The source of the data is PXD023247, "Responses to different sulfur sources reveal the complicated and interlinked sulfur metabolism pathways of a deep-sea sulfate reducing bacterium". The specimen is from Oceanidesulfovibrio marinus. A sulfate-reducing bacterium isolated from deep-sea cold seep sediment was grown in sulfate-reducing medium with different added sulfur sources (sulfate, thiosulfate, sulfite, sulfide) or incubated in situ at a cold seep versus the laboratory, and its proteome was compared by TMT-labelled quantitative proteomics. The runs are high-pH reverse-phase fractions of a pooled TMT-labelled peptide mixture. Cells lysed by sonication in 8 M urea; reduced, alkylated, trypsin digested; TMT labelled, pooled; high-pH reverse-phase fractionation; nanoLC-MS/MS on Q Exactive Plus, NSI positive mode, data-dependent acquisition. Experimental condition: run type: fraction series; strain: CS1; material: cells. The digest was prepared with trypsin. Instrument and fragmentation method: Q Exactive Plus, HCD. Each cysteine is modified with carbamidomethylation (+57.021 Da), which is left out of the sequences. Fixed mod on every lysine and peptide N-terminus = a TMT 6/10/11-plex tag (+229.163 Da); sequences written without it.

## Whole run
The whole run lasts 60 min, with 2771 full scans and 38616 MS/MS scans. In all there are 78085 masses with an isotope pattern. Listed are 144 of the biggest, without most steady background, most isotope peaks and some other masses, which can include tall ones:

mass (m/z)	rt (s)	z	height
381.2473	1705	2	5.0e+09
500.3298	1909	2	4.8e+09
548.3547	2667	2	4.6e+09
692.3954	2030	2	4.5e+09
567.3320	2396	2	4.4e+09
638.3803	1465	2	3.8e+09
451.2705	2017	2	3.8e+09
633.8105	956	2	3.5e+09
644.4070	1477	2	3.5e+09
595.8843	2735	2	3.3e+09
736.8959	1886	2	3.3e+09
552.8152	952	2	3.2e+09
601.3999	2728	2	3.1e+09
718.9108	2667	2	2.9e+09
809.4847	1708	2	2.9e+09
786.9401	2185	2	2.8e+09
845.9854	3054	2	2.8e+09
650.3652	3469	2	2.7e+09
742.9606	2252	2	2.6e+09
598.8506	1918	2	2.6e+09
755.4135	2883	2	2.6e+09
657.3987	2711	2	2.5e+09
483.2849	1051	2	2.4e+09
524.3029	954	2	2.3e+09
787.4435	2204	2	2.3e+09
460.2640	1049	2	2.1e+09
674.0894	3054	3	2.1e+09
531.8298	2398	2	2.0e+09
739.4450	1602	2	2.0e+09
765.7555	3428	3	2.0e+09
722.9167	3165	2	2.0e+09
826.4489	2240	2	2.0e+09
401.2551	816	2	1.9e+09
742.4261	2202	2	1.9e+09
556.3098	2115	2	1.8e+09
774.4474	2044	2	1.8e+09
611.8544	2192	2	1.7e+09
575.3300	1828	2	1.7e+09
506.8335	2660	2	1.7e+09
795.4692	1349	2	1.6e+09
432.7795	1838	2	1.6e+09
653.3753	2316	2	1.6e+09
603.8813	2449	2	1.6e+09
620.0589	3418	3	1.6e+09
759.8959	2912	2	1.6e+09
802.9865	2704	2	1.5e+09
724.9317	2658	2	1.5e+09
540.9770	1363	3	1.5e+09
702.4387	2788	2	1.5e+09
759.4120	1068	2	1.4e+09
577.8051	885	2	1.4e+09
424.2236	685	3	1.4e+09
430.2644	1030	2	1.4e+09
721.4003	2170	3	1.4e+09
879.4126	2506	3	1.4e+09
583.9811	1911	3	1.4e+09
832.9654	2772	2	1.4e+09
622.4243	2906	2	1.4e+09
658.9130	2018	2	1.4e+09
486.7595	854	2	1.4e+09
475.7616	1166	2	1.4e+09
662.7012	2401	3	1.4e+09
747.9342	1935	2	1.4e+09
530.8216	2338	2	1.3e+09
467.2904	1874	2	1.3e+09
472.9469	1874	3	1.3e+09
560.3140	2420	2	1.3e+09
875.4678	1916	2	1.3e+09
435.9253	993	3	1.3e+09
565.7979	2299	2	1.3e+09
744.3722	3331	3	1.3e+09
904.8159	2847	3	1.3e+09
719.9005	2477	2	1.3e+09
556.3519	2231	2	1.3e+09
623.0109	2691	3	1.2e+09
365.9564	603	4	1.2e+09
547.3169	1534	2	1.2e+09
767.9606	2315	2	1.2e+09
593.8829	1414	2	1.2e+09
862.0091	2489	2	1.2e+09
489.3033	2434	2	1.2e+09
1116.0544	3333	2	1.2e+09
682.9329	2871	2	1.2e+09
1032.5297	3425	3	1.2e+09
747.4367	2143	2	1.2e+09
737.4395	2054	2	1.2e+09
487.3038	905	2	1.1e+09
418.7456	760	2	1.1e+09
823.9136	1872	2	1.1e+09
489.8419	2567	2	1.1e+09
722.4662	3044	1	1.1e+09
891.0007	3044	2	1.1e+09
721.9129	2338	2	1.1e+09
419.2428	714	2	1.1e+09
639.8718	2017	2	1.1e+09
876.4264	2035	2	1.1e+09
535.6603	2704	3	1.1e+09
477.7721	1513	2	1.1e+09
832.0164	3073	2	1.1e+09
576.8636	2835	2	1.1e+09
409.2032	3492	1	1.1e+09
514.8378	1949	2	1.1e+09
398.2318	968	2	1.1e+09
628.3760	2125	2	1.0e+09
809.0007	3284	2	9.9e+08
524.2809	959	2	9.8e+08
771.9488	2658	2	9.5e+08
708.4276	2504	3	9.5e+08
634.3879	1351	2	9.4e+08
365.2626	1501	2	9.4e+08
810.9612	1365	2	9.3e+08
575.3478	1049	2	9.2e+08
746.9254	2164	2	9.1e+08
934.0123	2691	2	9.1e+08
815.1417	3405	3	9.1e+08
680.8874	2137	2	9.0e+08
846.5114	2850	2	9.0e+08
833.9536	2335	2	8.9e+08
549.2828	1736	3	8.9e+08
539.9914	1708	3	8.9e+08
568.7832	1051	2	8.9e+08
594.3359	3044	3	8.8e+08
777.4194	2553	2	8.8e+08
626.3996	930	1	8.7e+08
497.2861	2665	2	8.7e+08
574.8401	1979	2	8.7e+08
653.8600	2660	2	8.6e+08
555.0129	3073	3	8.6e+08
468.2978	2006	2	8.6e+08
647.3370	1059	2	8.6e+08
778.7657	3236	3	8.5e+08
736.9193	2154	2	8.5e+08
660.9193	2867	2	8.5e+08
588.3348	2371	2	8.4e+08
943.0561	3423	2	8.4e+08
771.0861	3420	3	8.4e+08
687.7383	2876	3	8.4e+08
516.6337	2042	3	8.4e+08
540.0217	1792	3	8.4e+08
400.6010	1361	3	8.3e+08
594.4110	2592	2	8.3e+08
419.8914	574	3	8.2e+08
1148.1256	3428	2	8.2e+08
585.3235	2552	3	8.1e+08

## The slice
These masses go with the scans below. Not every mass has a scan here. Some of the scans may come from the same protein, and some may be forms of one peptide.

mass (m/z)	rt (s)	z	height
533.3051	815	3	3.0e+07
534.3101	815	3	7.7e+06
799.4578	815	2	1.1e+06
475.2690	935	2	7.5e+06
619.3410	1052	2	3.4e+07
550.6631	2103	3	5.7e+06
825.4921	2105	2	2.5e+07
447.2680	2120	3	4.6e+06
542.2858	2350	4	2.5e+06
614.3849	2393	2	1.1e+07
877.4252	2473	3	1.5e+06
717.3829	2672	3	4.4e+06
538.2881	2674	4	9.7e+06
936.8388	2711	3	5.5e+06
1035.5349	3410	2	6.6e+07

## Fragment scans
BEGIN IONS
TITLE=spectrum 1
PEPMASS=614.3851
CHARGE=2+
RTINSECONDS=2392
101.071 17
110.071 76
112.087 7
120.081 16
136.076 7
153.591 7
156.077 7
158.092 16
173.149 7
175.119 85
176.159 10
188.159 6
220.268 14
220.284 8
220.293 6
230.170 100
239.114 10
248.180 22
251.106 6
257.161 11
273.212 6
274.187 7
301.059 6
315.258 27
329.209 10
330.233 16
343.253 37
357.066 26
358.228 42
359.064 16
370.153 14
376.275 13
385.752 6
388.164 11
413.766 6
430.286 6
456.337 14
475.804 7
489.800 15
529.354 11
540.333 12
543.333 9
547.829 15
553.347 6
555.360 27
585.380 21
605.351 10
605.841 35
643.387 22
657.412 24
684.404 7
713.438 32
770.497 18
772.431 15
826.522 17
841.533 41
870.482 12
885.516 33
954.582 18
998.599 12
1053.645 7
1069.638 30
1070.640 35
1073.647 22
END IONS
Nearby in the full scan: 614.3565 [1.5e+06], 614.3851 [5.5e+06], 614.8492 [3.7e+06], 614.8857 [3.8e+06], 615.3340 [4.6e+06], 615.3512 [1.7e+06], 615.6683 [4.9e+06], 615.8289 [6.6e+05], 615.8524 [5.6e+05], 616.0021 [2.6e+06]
Interpreted peaks: 175.119 y_1 | 274.187 y_2 | 643.387 y_5 | 772.431 y_6 | 885.516 y_7 | 343.253 b_1 | 456.337 b_2 | 585.380 b_3 | 713.438 b_4 | 826.522 b_5 | 954.582 b_6 | 1053.645 b_7 | 158.092 y_1-NH3 | 257.161 y_2-NH3 | 315.258 a_1 | 101.071 immonium Q | 112.087 immonium R-NH3 | 230.170 cleaved tag
Rank 1: ILEQLQVR
Match confidence: 0.99
Lower-ranked matches: none found

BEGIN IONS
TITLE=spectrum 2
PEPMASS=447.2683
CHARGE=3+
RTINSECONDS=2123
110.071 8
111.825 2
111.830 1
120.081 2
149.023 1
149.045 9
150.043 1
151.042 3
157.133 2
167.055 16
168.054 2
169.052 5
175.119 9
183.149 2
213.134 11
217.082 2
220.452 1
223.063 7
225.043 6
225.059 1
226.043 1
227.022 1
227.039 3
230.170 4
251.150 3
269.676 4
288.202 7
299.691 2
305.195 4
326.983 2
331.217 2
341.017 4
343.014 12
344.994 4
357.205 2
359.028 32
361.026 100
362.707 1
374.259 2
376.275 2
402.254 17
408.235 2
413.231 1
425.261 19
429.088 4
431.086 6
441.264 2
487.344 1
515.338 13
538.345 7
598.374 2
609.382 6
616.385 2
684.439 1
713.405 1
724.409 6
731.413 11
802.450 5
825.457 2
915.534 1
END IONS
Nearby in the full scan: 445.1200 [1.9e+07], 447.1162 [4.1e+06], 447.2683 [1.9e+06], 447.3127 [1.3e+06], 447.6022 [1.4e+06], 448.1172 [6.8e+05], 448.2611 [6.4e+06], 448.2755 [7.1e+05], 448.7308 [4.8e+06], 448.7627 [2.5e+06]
Interpreted peaks: 175.119 y_1 | 288.202 y_2 | 425.261 y_3 | 213.134 y_3²⁺ | 538.345 y_4 | 269.676 y_4²⁺ | 609.382 y_5 | 305.195 y_5²⁺ | 724.409 y_6 | 362.707 y_6²⁺ | 825.457 y_7 | 413.231 y_7²⁺ | 331.217 b_1 | 402.254 b_2 | 515.338 b_3 | 616.385 b_4 | 731.413 b_5 | 802.450 b_6 | 915.534 b_7 | 408.235 y_3-NH3 | 598.374 b_4-H2O | 713.405 b_5-H2O | 374.259 a_2 | 487.344 a_3 | 441.264 p-H2O³⁺ | 110.071 immonium H | 230.170 cleaved tag
Rank 1: TALTDALHLR
Match confidence: 0.99
Lower-ranked matches: none found

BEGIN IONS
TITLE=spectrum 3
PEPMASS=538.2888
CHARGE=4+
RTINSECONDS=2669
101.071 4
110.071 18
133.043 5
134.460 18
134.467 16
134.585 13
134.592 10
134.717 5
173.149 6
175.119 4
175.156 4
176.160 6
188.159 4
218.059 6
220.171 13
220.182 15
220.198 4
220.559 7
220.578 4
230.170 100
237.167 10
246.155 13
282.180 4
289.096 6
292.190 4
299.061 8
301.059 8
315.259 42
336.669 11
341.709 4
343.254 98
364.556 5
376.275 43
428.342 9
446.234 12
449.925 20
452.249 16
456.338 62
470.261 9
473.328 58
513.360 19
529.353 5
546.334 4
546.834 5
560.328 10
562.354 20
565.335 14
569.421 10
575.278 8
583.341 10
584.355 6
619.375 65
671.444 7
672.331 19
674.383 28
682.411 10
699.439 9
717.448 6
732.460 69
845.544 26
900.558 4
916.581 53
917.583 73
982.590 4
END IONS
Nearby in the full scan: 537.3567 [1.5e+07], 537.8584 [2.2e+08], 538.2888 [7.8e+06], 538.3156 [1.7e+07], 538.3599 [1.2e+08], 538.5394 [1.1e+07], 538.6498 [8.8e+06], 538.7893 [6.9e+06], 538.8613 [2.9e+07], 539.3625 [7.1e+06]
Interpreted peaks: 175.119 y_1 | 246.155 y_2 | 446.234 y_4 | 575.278 y_5 | 672.331 y_6 | 336.669 y_6²⁺ | 343.254 b_1 | 456.338 b_2 | 569.421 b_3 | 982.590 b_6 | 560.328 b_7²⁺ | 674.383 b_9²⁺ | 449.925 b_9³⁺ | 315.259 a_1 | 428.342 a_2 | 110.071 immonium H | 230.170 cleaved tag
Rank 1: IILHEFHLDMPEAEAR
Match confidence: 0.99
Lower-ranked matches: none found

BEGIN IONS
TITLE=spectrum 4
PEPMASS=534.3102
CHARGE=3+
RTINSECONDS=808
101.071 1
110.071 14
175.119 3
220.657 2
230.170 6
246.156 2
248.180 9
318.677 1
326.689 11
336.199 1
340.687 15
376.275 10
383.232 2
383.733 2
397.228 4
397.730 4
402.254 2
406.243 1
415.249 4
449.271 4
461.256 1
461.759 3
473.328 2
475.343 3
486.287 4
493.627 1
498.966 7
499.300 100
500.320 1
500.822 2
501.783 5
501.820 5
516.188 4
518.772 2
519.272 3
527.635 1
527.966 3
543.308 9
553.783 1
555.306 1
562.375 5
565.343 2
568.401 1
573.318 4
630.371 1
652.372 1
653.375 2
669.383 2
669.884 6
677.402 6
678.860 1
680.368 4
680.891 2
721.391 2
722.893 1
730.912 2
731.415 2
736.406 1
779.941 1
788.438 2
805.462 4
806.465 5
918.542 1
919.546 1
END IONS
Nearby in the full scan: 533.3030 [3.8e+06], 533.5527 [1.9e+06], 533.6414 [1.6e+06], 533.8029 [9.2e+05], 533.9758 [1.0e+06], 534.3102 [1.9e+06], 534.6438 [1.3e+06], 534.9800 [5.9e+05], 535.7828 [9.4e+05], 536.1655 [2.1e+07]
Interpreted peaks: 376.275 y_1 | 475.343 y_2 | 562.375 y_3 | 677.402 y_4 | 805.462 y_5 | 918.542 y_6 | 415.249 b_2 | 543.308 b_3 | 680.368 b_4 | 340.687 b_4²⁺ | 397.228 b_5²⁺ | 461.256 b_6²⁺ | 518.772 b_7²⁺ | 788.438 y_5-NH3 | 652.372 a_4 | 527.635 p-NH3³⁺ | 101.071 immonium Q | 110.071 immonium H | 230.170 cleaved tag | 397.730 b_5²⁺ M+1 | 461.759 b_6²⁺ M+1 | 519.272 b_7²⁺ M+1 | 527.966 p-NH3³⁺ M+1 | 653.375 a_4 M+1 | 806.465 y_5 M+1 | 919.546 y_6 M+1
Rank 1: GQQHLQDSVK at M+3
Match confidence: 0.99
Lower-ranked matches: none found

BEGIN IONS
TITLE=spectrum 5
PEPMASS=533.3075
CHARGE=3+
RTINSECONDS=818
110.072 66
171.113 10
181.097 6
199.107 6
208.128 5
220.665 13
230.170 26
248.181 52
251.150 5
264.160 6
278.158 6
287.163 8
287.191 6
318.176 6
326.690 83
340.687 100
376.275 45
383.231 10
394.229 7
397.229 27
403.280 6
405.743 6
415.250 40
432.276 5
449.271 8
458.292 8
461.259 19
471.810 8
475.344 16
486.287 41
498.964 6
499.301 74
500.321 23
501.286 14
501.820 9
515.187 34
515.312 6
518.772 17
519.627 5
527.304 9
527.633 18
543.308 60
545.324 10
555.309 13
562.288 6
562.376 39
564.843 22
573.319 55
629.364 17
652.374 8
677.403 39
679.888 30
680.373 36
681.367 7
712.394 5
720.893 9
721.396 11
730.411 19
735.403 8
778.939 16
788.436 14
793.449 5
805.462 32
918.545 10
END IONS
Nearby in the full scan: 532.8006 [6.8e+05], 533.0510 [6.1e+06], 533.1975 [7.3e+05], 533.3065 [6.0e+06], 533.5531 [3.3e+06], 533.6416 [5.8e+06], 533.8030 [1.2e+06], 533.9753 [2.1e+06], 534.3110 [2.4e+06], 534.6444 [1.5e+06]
Interpreted peaks: 376.275 y_1 | 475.344 y_2 | 562.376 y_3 | 677.403 y_4 | 805.462 y_5 | 918.545 y_6 | 287.191 b_1 | 415.250 b_2 | 543.308 b_3 | 680.373 b_4 | 340.687 b_4²⁺ | 793.449 b_5 | 397.229 b_5²⁺ | 461.259 b_6²⁺ | 518.772 b_7²⁺ | 562.288 b_8²⁺ | 788.436 y_5-NH3 | 394.229 y_5-H2O²⁺ | 515.312 a_3 | 652.374 a_4 | 527.304 p-H2O³⁺ | 527.633 p-NH3³⁺ | 251.150 internal-HL | 110.072 immonium H | 230.170 cleaved tag
Rank 1: GQQHLQDSVK
Match confidence: 0.99
Lower-ranked matches: none found

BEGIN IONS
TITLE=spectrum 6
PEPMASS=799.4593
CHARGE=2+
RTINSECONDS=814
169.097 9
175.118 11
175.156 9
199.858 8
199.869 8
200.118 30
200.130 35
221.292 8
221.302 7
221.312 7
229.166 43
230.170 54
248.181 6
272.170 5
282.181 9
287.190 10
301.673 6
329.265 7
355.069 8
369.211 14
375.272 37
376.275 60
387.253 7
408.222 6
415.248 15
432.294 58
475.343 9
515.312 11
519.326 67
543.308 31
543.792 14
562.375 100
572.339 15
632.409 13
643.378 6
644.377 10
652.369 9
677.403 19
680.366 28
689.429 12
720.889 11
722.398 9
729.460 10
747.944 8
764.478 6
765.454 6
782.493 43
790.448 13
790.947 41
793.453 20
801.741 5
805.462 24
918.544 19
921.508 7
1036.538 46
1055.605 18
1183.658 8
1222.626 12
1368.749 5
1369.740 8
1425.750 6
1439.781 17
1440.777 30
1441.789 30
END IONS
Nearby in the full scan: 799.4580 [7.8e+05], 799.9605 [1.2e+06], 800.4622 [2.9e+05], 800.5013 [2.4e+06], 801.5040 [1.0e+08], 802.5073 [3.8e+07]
The same neutral mass as scan 5, in a different charge state and at about the same time. Shared peaks include that scan's b_4, b_5, y_1, y_2, y_3, y_4, y_5 and y_6.
Interpreted peaks: 376.275 y_1 | 475.343 y_2 | 562.375 y_3 | 677.403 y_4 | 805.462 y_5 | 918.544 y_6 | 1055.605 y_7 | 1183.658 y_8 | 287.190 b_1 | 415.248 b_2 | 543.308 b_3 | 680.366 b_4 | 793.453 b_5 | 921.508 b_6 | 1036.538 b_7 | 1222.626 b_9 | 387.253 a_2 | 515.312 a_3 | 652.369 a_4 | 765.454 a_5 | 790.448 p-H2O²⁺ | 790.947 p-NH3²⁺ | 230.170 cleaved tag
Rank 1: GQQHLQDSVK
Match confidence: 0.99
Lower-ranked matches: none found

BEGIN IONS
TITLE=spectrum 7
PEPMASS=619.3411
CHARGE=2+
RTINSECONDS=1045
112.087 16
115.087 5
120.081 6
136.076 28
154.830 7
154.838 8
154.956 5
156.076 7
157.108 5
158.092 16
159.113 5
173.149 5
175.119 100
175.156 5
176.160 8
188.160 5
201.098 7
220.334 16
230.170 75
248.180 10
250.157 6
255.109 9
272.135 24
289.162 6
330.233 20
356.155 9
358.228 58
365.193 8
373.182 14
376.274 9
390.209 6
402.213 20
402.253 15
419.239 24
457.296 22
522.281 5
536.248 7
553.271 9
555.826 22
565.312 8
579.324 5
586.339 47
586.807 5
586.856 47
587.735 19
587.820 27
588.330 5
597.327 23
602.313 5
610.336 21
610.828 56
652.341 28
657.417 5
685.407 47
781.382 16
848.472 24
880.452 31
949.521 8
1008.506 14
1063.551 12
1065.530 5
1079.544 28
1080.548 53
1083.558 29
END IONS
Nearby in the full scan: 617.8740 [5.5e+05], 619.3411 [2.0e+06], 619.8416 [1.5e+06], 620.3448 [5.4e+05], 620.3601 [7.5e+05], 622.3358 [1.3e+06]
Interpreted peaks: 175.119 y_1 | 289.162 y_2 | 390.209 y_3 | 553.271 y_4 | 652.341 y_5 | 781.382 y_6 | 880.452 y_7 | 358.228 b_1 | 457.296 b_2 | 586.339 b_3 | 685.407 b_4 | 848.472 b_5 | 949.521 b_6 | 1063.551 b_7 | 157.108 y_1-H2O | 158.092 y_1-NH3 | 272.135 y_2-NH3 | 373.182 y_3-NH3 | 536.248 y_4-NH3 | 330.233 a_1 | 657.417 a_4 | 610.336 p-H2O²⁺ | 610.828 p-NH3²⁺ | 112.087 immonium R-NH3 | 136.076 immonium Y | 230.170 cleaved tag
Rank 1: QVEVYTNR
Match confidence: 0.99
Lower-ranked matches: none found

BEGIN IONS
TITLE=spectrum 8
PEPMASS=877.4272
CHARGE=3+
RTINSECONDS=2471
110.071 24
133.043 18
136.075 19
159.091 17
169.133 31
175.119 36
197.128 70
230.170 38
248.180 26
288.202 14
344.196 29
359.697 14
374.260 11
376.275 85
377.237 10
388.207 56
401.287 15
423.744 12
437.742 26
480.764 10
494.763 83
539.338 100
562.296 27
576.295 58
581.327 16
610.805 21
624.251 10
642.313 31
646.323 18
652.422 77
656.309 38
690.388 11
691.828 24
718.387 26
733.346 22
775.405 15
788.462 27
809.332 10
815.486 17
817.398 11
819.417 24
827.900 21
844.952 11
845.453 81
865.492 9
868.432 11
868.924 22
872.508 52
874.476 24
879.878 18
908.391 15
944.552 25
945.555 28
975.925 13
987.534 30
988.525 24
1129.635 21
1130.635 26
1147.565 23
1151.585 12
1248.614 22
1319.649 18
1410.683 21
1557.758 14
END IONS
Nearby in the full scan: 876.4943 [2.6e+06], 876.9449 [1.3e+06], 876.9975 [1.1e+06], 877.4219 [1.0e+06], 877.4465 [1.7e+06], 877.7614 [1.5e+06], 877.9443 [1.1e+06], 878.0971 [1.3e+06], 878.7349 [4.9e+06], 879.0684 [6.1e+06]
Interpreted peaks: 376.275 y_1 | 539.338 y_2 | 652.422 y_3 | 815.486 y_4 | 872.508 y_5 | 987.534 y_6 | 1147.565 y_7 | 1248.614 y_8 | 1319.649 y_9 | 377.237 b_1 | 581.327 b_3 | 718.387 b_4 | 359.697 b_4²⁺ | 775.405 b_5 | 388.207 b_5²⁺ | 874.476 b_6 | 437.742 b_6²⁺ | 988.525 b_7 | 494.763 b_7²⁺ | 1151.585 b_8 | 576.295 b_8²⁺ | 656.309 b_9²⁺ | 691.828 b_10²⁺ | 879.878 b_13²⁺ | 908.391 b_14²⁺ | 733.346 b_11-H2O²⁺ | 690.388 a_4 | 110.071 immonium H | 133.043 immonium C(cam) | 136.075 immonium Y | 230.170 cleaved tag
Rank 1: FFGHGVNYCATCDGYLYK
Match confidence: 0.99
Lower-ranked matches: none found

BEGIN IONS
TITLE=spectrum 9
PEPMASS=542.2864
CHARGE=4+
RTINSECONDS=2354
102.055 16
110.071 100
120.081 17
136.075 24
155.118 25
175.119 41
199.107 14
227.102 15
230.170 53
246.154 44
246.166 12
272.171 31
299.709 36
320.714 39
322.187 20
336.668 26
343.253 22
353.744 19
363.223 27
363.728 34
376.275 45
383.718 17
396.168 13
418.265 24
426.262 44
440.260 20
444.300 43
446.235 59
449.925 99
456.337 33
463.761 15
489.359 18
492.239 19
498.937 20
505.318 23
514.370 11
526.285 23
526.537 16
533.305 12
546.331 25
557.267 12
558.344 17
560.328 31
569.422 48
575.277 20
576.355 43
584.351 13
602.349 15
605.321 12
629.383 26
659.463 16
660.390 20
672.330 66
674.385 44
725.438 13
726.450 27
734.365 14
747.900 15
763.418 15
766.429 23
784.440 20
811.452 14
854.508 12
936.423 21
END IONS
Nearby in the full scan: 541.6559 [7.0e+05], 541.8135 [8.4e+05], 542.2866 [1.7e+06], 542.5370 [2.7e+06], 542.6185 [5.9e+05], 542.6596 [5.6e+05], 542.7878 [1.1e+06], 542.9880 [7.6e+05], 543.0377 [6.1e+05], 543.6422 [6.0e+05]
Compared with scan 3, the neutral mass is about 15.99 Da heavier. Recurring here: scan 3's b_9²⁺, b_9³⁺, y_1, y_2, y_4, y_5, y_6 and y_6²⁺.
Interpreted peaks: 175.119 y_1 | 246.154 y_2 | 446.235 y_4 | 575.277 y_5 | 672.330 y_6 | 336.668 y_6²⁺ | 343.253 b_1 | 456.337 b_2 | 569.422 b_3 | 353.744 b_4²⁺ | 418.265 b_5²⁺ | 560.328 b_7²⁺ | 674.385 b_9²⁺ | 449.925 b_9³⁺ | 747.900 b_10²⁺ | 498.937 b_10³⁺ | 557.267 y_5-H2O | 526.285 p-CH4SO⁴⁺ | 199.107 internal-PE-CO | 227.102 internal-PE | 102.055 immonium E | 110.071 immonium H | 120.081 immonium F | 230.170 cleaved tag | 526.537 p-CH4SO⁴⁺ M+1
Rank 1: IILHEFHLDM[+15.9949]PEAEAR
Match confidence: 0.99
Lower-ranked matches: none found

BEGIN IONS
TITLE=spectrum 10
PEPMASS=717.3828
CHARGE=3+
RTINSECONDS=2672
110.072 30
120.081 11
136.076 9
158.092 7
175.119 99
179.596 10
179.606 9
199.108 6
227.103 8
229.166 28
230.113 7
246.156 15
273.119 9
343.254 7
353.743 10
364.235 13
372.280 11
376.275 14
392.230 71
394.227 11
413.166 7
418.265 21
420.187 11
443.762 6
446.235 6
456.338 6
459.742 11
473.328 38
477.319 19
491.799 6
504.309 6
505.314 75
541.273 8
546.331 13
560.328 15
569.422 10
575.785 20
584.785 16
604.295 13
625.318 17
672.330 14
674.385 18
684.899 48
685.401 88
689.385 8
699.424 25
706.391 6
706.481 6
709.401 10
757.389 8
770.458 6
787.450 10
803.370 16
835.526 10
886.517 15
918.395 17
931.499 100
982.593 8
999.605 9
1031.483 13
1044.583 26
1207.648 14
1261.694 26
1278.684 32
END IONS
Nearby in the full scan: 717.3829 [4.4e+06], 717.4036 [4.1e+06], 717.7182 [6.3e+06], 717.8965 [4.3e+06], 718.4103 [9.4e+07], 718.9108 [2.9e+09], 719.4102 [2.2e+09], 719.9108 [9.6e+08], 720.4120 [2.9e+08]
Same neutral mass as scan 3, in a different charge state and at about the same time. Recurring here: that scan's b_3, b_6, b_7²⁺, b_9²⁺, y_1, y_2, y_4 and y_6.
Interpreted peaks: 175.119 y_1 | 246.156 y_2 | 446.235 y_4 | 672.330 y_6 | 803.370 y_7 | 918.395 y_8 | 1031.483 y_9 | 343.254 b_1 | 456.338 b_2 | 569.422 b_3 | 706.481 b_4 | 353.743 b_4²⁺ | 835.526 b_5 | 418.265 b_5²⁺ | 982.593 b_6 | 491.799 b_6²⁺ | 560.328 b_7²⁺ | 674.385 b_9²⁺ | 158.092 y_1-NH3 | 364.235 internal-ILH | 110.072 immonium H | 120.081 immonium F
Rank 1: IILHEFHLDMPEAEAR
Match confidence: 0.99
Lower-ranked matches: none found

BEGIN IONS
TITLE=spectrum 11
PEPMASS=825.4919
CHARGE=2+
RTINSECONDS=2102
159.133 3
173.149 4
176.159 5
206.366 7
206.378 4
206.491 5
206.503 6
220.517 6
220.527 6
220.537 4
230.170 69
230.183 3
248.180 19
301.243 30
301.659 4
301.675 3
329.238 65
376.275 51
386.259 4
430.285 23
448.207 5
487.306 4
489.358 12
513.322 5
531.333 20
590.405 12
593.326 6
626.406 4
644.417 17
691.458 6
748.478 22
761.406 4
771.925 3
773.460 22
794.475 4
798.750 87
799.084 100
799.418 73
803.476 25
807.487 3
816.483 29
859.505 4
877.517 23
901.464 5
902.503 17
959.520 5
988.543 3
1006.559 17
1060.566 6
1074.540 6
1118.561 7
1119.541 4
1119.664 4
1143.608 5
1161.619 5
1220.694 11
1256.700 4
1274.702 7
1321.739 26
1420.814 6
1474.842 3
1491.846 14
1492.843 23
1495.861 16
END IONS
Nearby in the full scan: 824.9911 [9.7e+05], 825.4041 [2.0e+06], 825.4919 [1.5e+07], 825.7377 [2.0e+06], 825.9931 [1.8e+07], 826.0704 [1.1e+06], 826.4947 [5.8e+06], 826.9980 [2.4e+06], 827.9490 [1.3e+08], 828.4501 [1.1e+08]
Interpreted peaks: 376.275 y_1 | 489.358 y_2 | 590.405 y_3 | 691.458 y_4 | 748.478 y_5 | 877.517 y_6 | 1006.559 y_7 | 1220.694 y_9 | 1321.739 y_10 | 329.238 b_1 | 430.285 b_2 | 531.333 b_3 | 644.417 b_4 | 773.460 b_5 | 902.503 b_6 | 959.520 b_7 | 1060.566 b_8 | 1161.619 b_9 | 1274.702 b_10 | 859.505 y_6-H2O | 988.543 y_7-H2O | 513.322 b_3-H2O | 626.406 b_4-H2O | 1143.608 b_9-H2O | 1256.700 b_10-H2O | 301.243 a_1 | 816.483 p-H2O²⁺ | 230.170 cleaved tag
Rank 1: VTTLEEGTTLK
Match confidence: 0.99
Lower-ranked matches: none found

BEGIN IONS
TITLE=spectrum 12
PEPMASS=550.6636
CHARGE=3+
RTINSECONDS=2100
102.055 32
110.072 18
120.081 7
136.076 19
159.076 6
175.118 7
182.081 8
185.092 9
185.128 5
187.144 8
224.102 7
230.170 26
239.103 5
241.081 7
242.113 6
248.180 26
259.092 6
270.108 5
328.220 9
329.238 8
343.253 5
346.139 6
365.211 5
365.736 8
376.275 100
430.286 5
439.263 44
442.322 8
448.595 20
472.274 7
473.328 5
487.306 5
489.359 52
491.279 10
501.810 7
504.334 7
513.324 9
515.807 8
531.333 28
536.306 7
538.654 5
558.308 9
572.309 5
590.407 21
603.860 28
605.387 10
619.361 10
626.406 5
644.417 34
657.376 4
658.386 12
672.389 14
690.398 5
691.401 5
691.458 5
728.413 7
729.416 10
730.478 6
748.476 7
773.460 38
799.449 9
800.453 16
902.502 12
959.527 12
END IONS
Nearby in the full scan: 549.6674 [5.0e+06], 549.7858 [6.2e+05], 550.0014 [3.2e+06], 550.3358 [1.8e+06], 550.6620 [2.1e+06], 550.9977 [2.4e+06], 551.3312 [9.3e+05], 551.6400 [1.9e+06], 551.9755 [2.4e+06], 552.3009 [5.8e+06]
Same neutral mass as scan 11, at another charge and at about the same time. Recurring here: that scan's b_5, b_6, b_7, y_1, y_2, y_3, y_4 and y_5.
Interpreted peaks: 376.275 y_1 | 489.359 y_2 | 590.407 y_3 | 691.458 y_4 | 748.476 y_5 | 439.263 y_6²⁺ | 329.238 b_1 | 430.286 b_2 | 531.333 b_3 | 644.417 b_4 | 773.460 b_5 | 902.502 b_6 | 959.527 b_7 | 365.736 y_5-H2O²⁺ | 513.324 b_3-H2O | 626.406 b_4-H2O | 159.076 internal-GT | 241.081 internal-EE-H2O | 259.092 internal-EE | 102.055 immonium E | 230.170 cleaved tag
Rank 1: VTTLEEGTTLK
Match confidence: 0.99
Lower-ranked matches: none found

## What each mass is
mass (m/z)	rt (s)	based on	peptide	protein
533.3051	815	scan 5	GQQHLQDSVK	Thioredoxin reductase (A0A6P1ZNS9)
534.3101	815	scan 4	GQQHLQDSVK at M+3	Thioredoxin reductase (A0A6P1ZNS9)
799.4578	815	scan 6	GQQHLQDSVK	Thioredoxin reductase (A0A6P1ZNS9)
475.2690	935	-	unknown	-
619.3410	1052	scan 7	QVEVYTNR	Thioredoxin reductase (A0A6P1ZNS9)
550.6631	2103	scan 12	VTTLEEGTTLK	Chloride channel protein (A0A6P1ZMN5)
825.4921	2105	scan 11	VTTLEEGTTLK	Chloride channel protein (A0A6P1ZMN5)
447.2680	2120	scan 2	TALTDALHLR	Thioredoxin reductase (A0A6P1ZNS9)
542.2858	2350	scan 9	IILHEFHLDM[+15.9949]PEAEAR	Thioredoxin reductase (A0A6P1ZNS9)
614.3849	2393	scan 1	ILEQLQVR	Chloride channel protein (A0A6P1ZMN5)
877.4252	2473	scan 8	FFGHGVNYCATCDGYLYK	Thioredoxin reductase (A0A6P1ZNS9)
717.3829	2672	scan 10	IILHEFHLDMPEAEAR	Thioredoxin reductase (A0A6P1ZNS9)
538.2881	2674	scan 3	IILHEFHLDMPEAEAR	Thioredoxin reductase (A0A6P1ZNS9)
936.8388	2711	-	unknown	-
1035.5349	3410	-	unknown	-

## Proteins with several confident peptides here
- Scans 1, 11 and 12: 2 peptides of Chloride channel protein (DQK91_03190, A0A6P1ZMN5). These scans cover residues 465-472 and 480-490 of its 602 residues.
- Scans 2, 3, 4, 5, 6, 7, 8, 9 and 10: 5 peptides of Thioredoxin reductase (DQK91_04785, A0A6P1ZNS9). These scans cover residues 86-101, 376-383, 410-427, 439-448 and 465-474 of its 598 residues.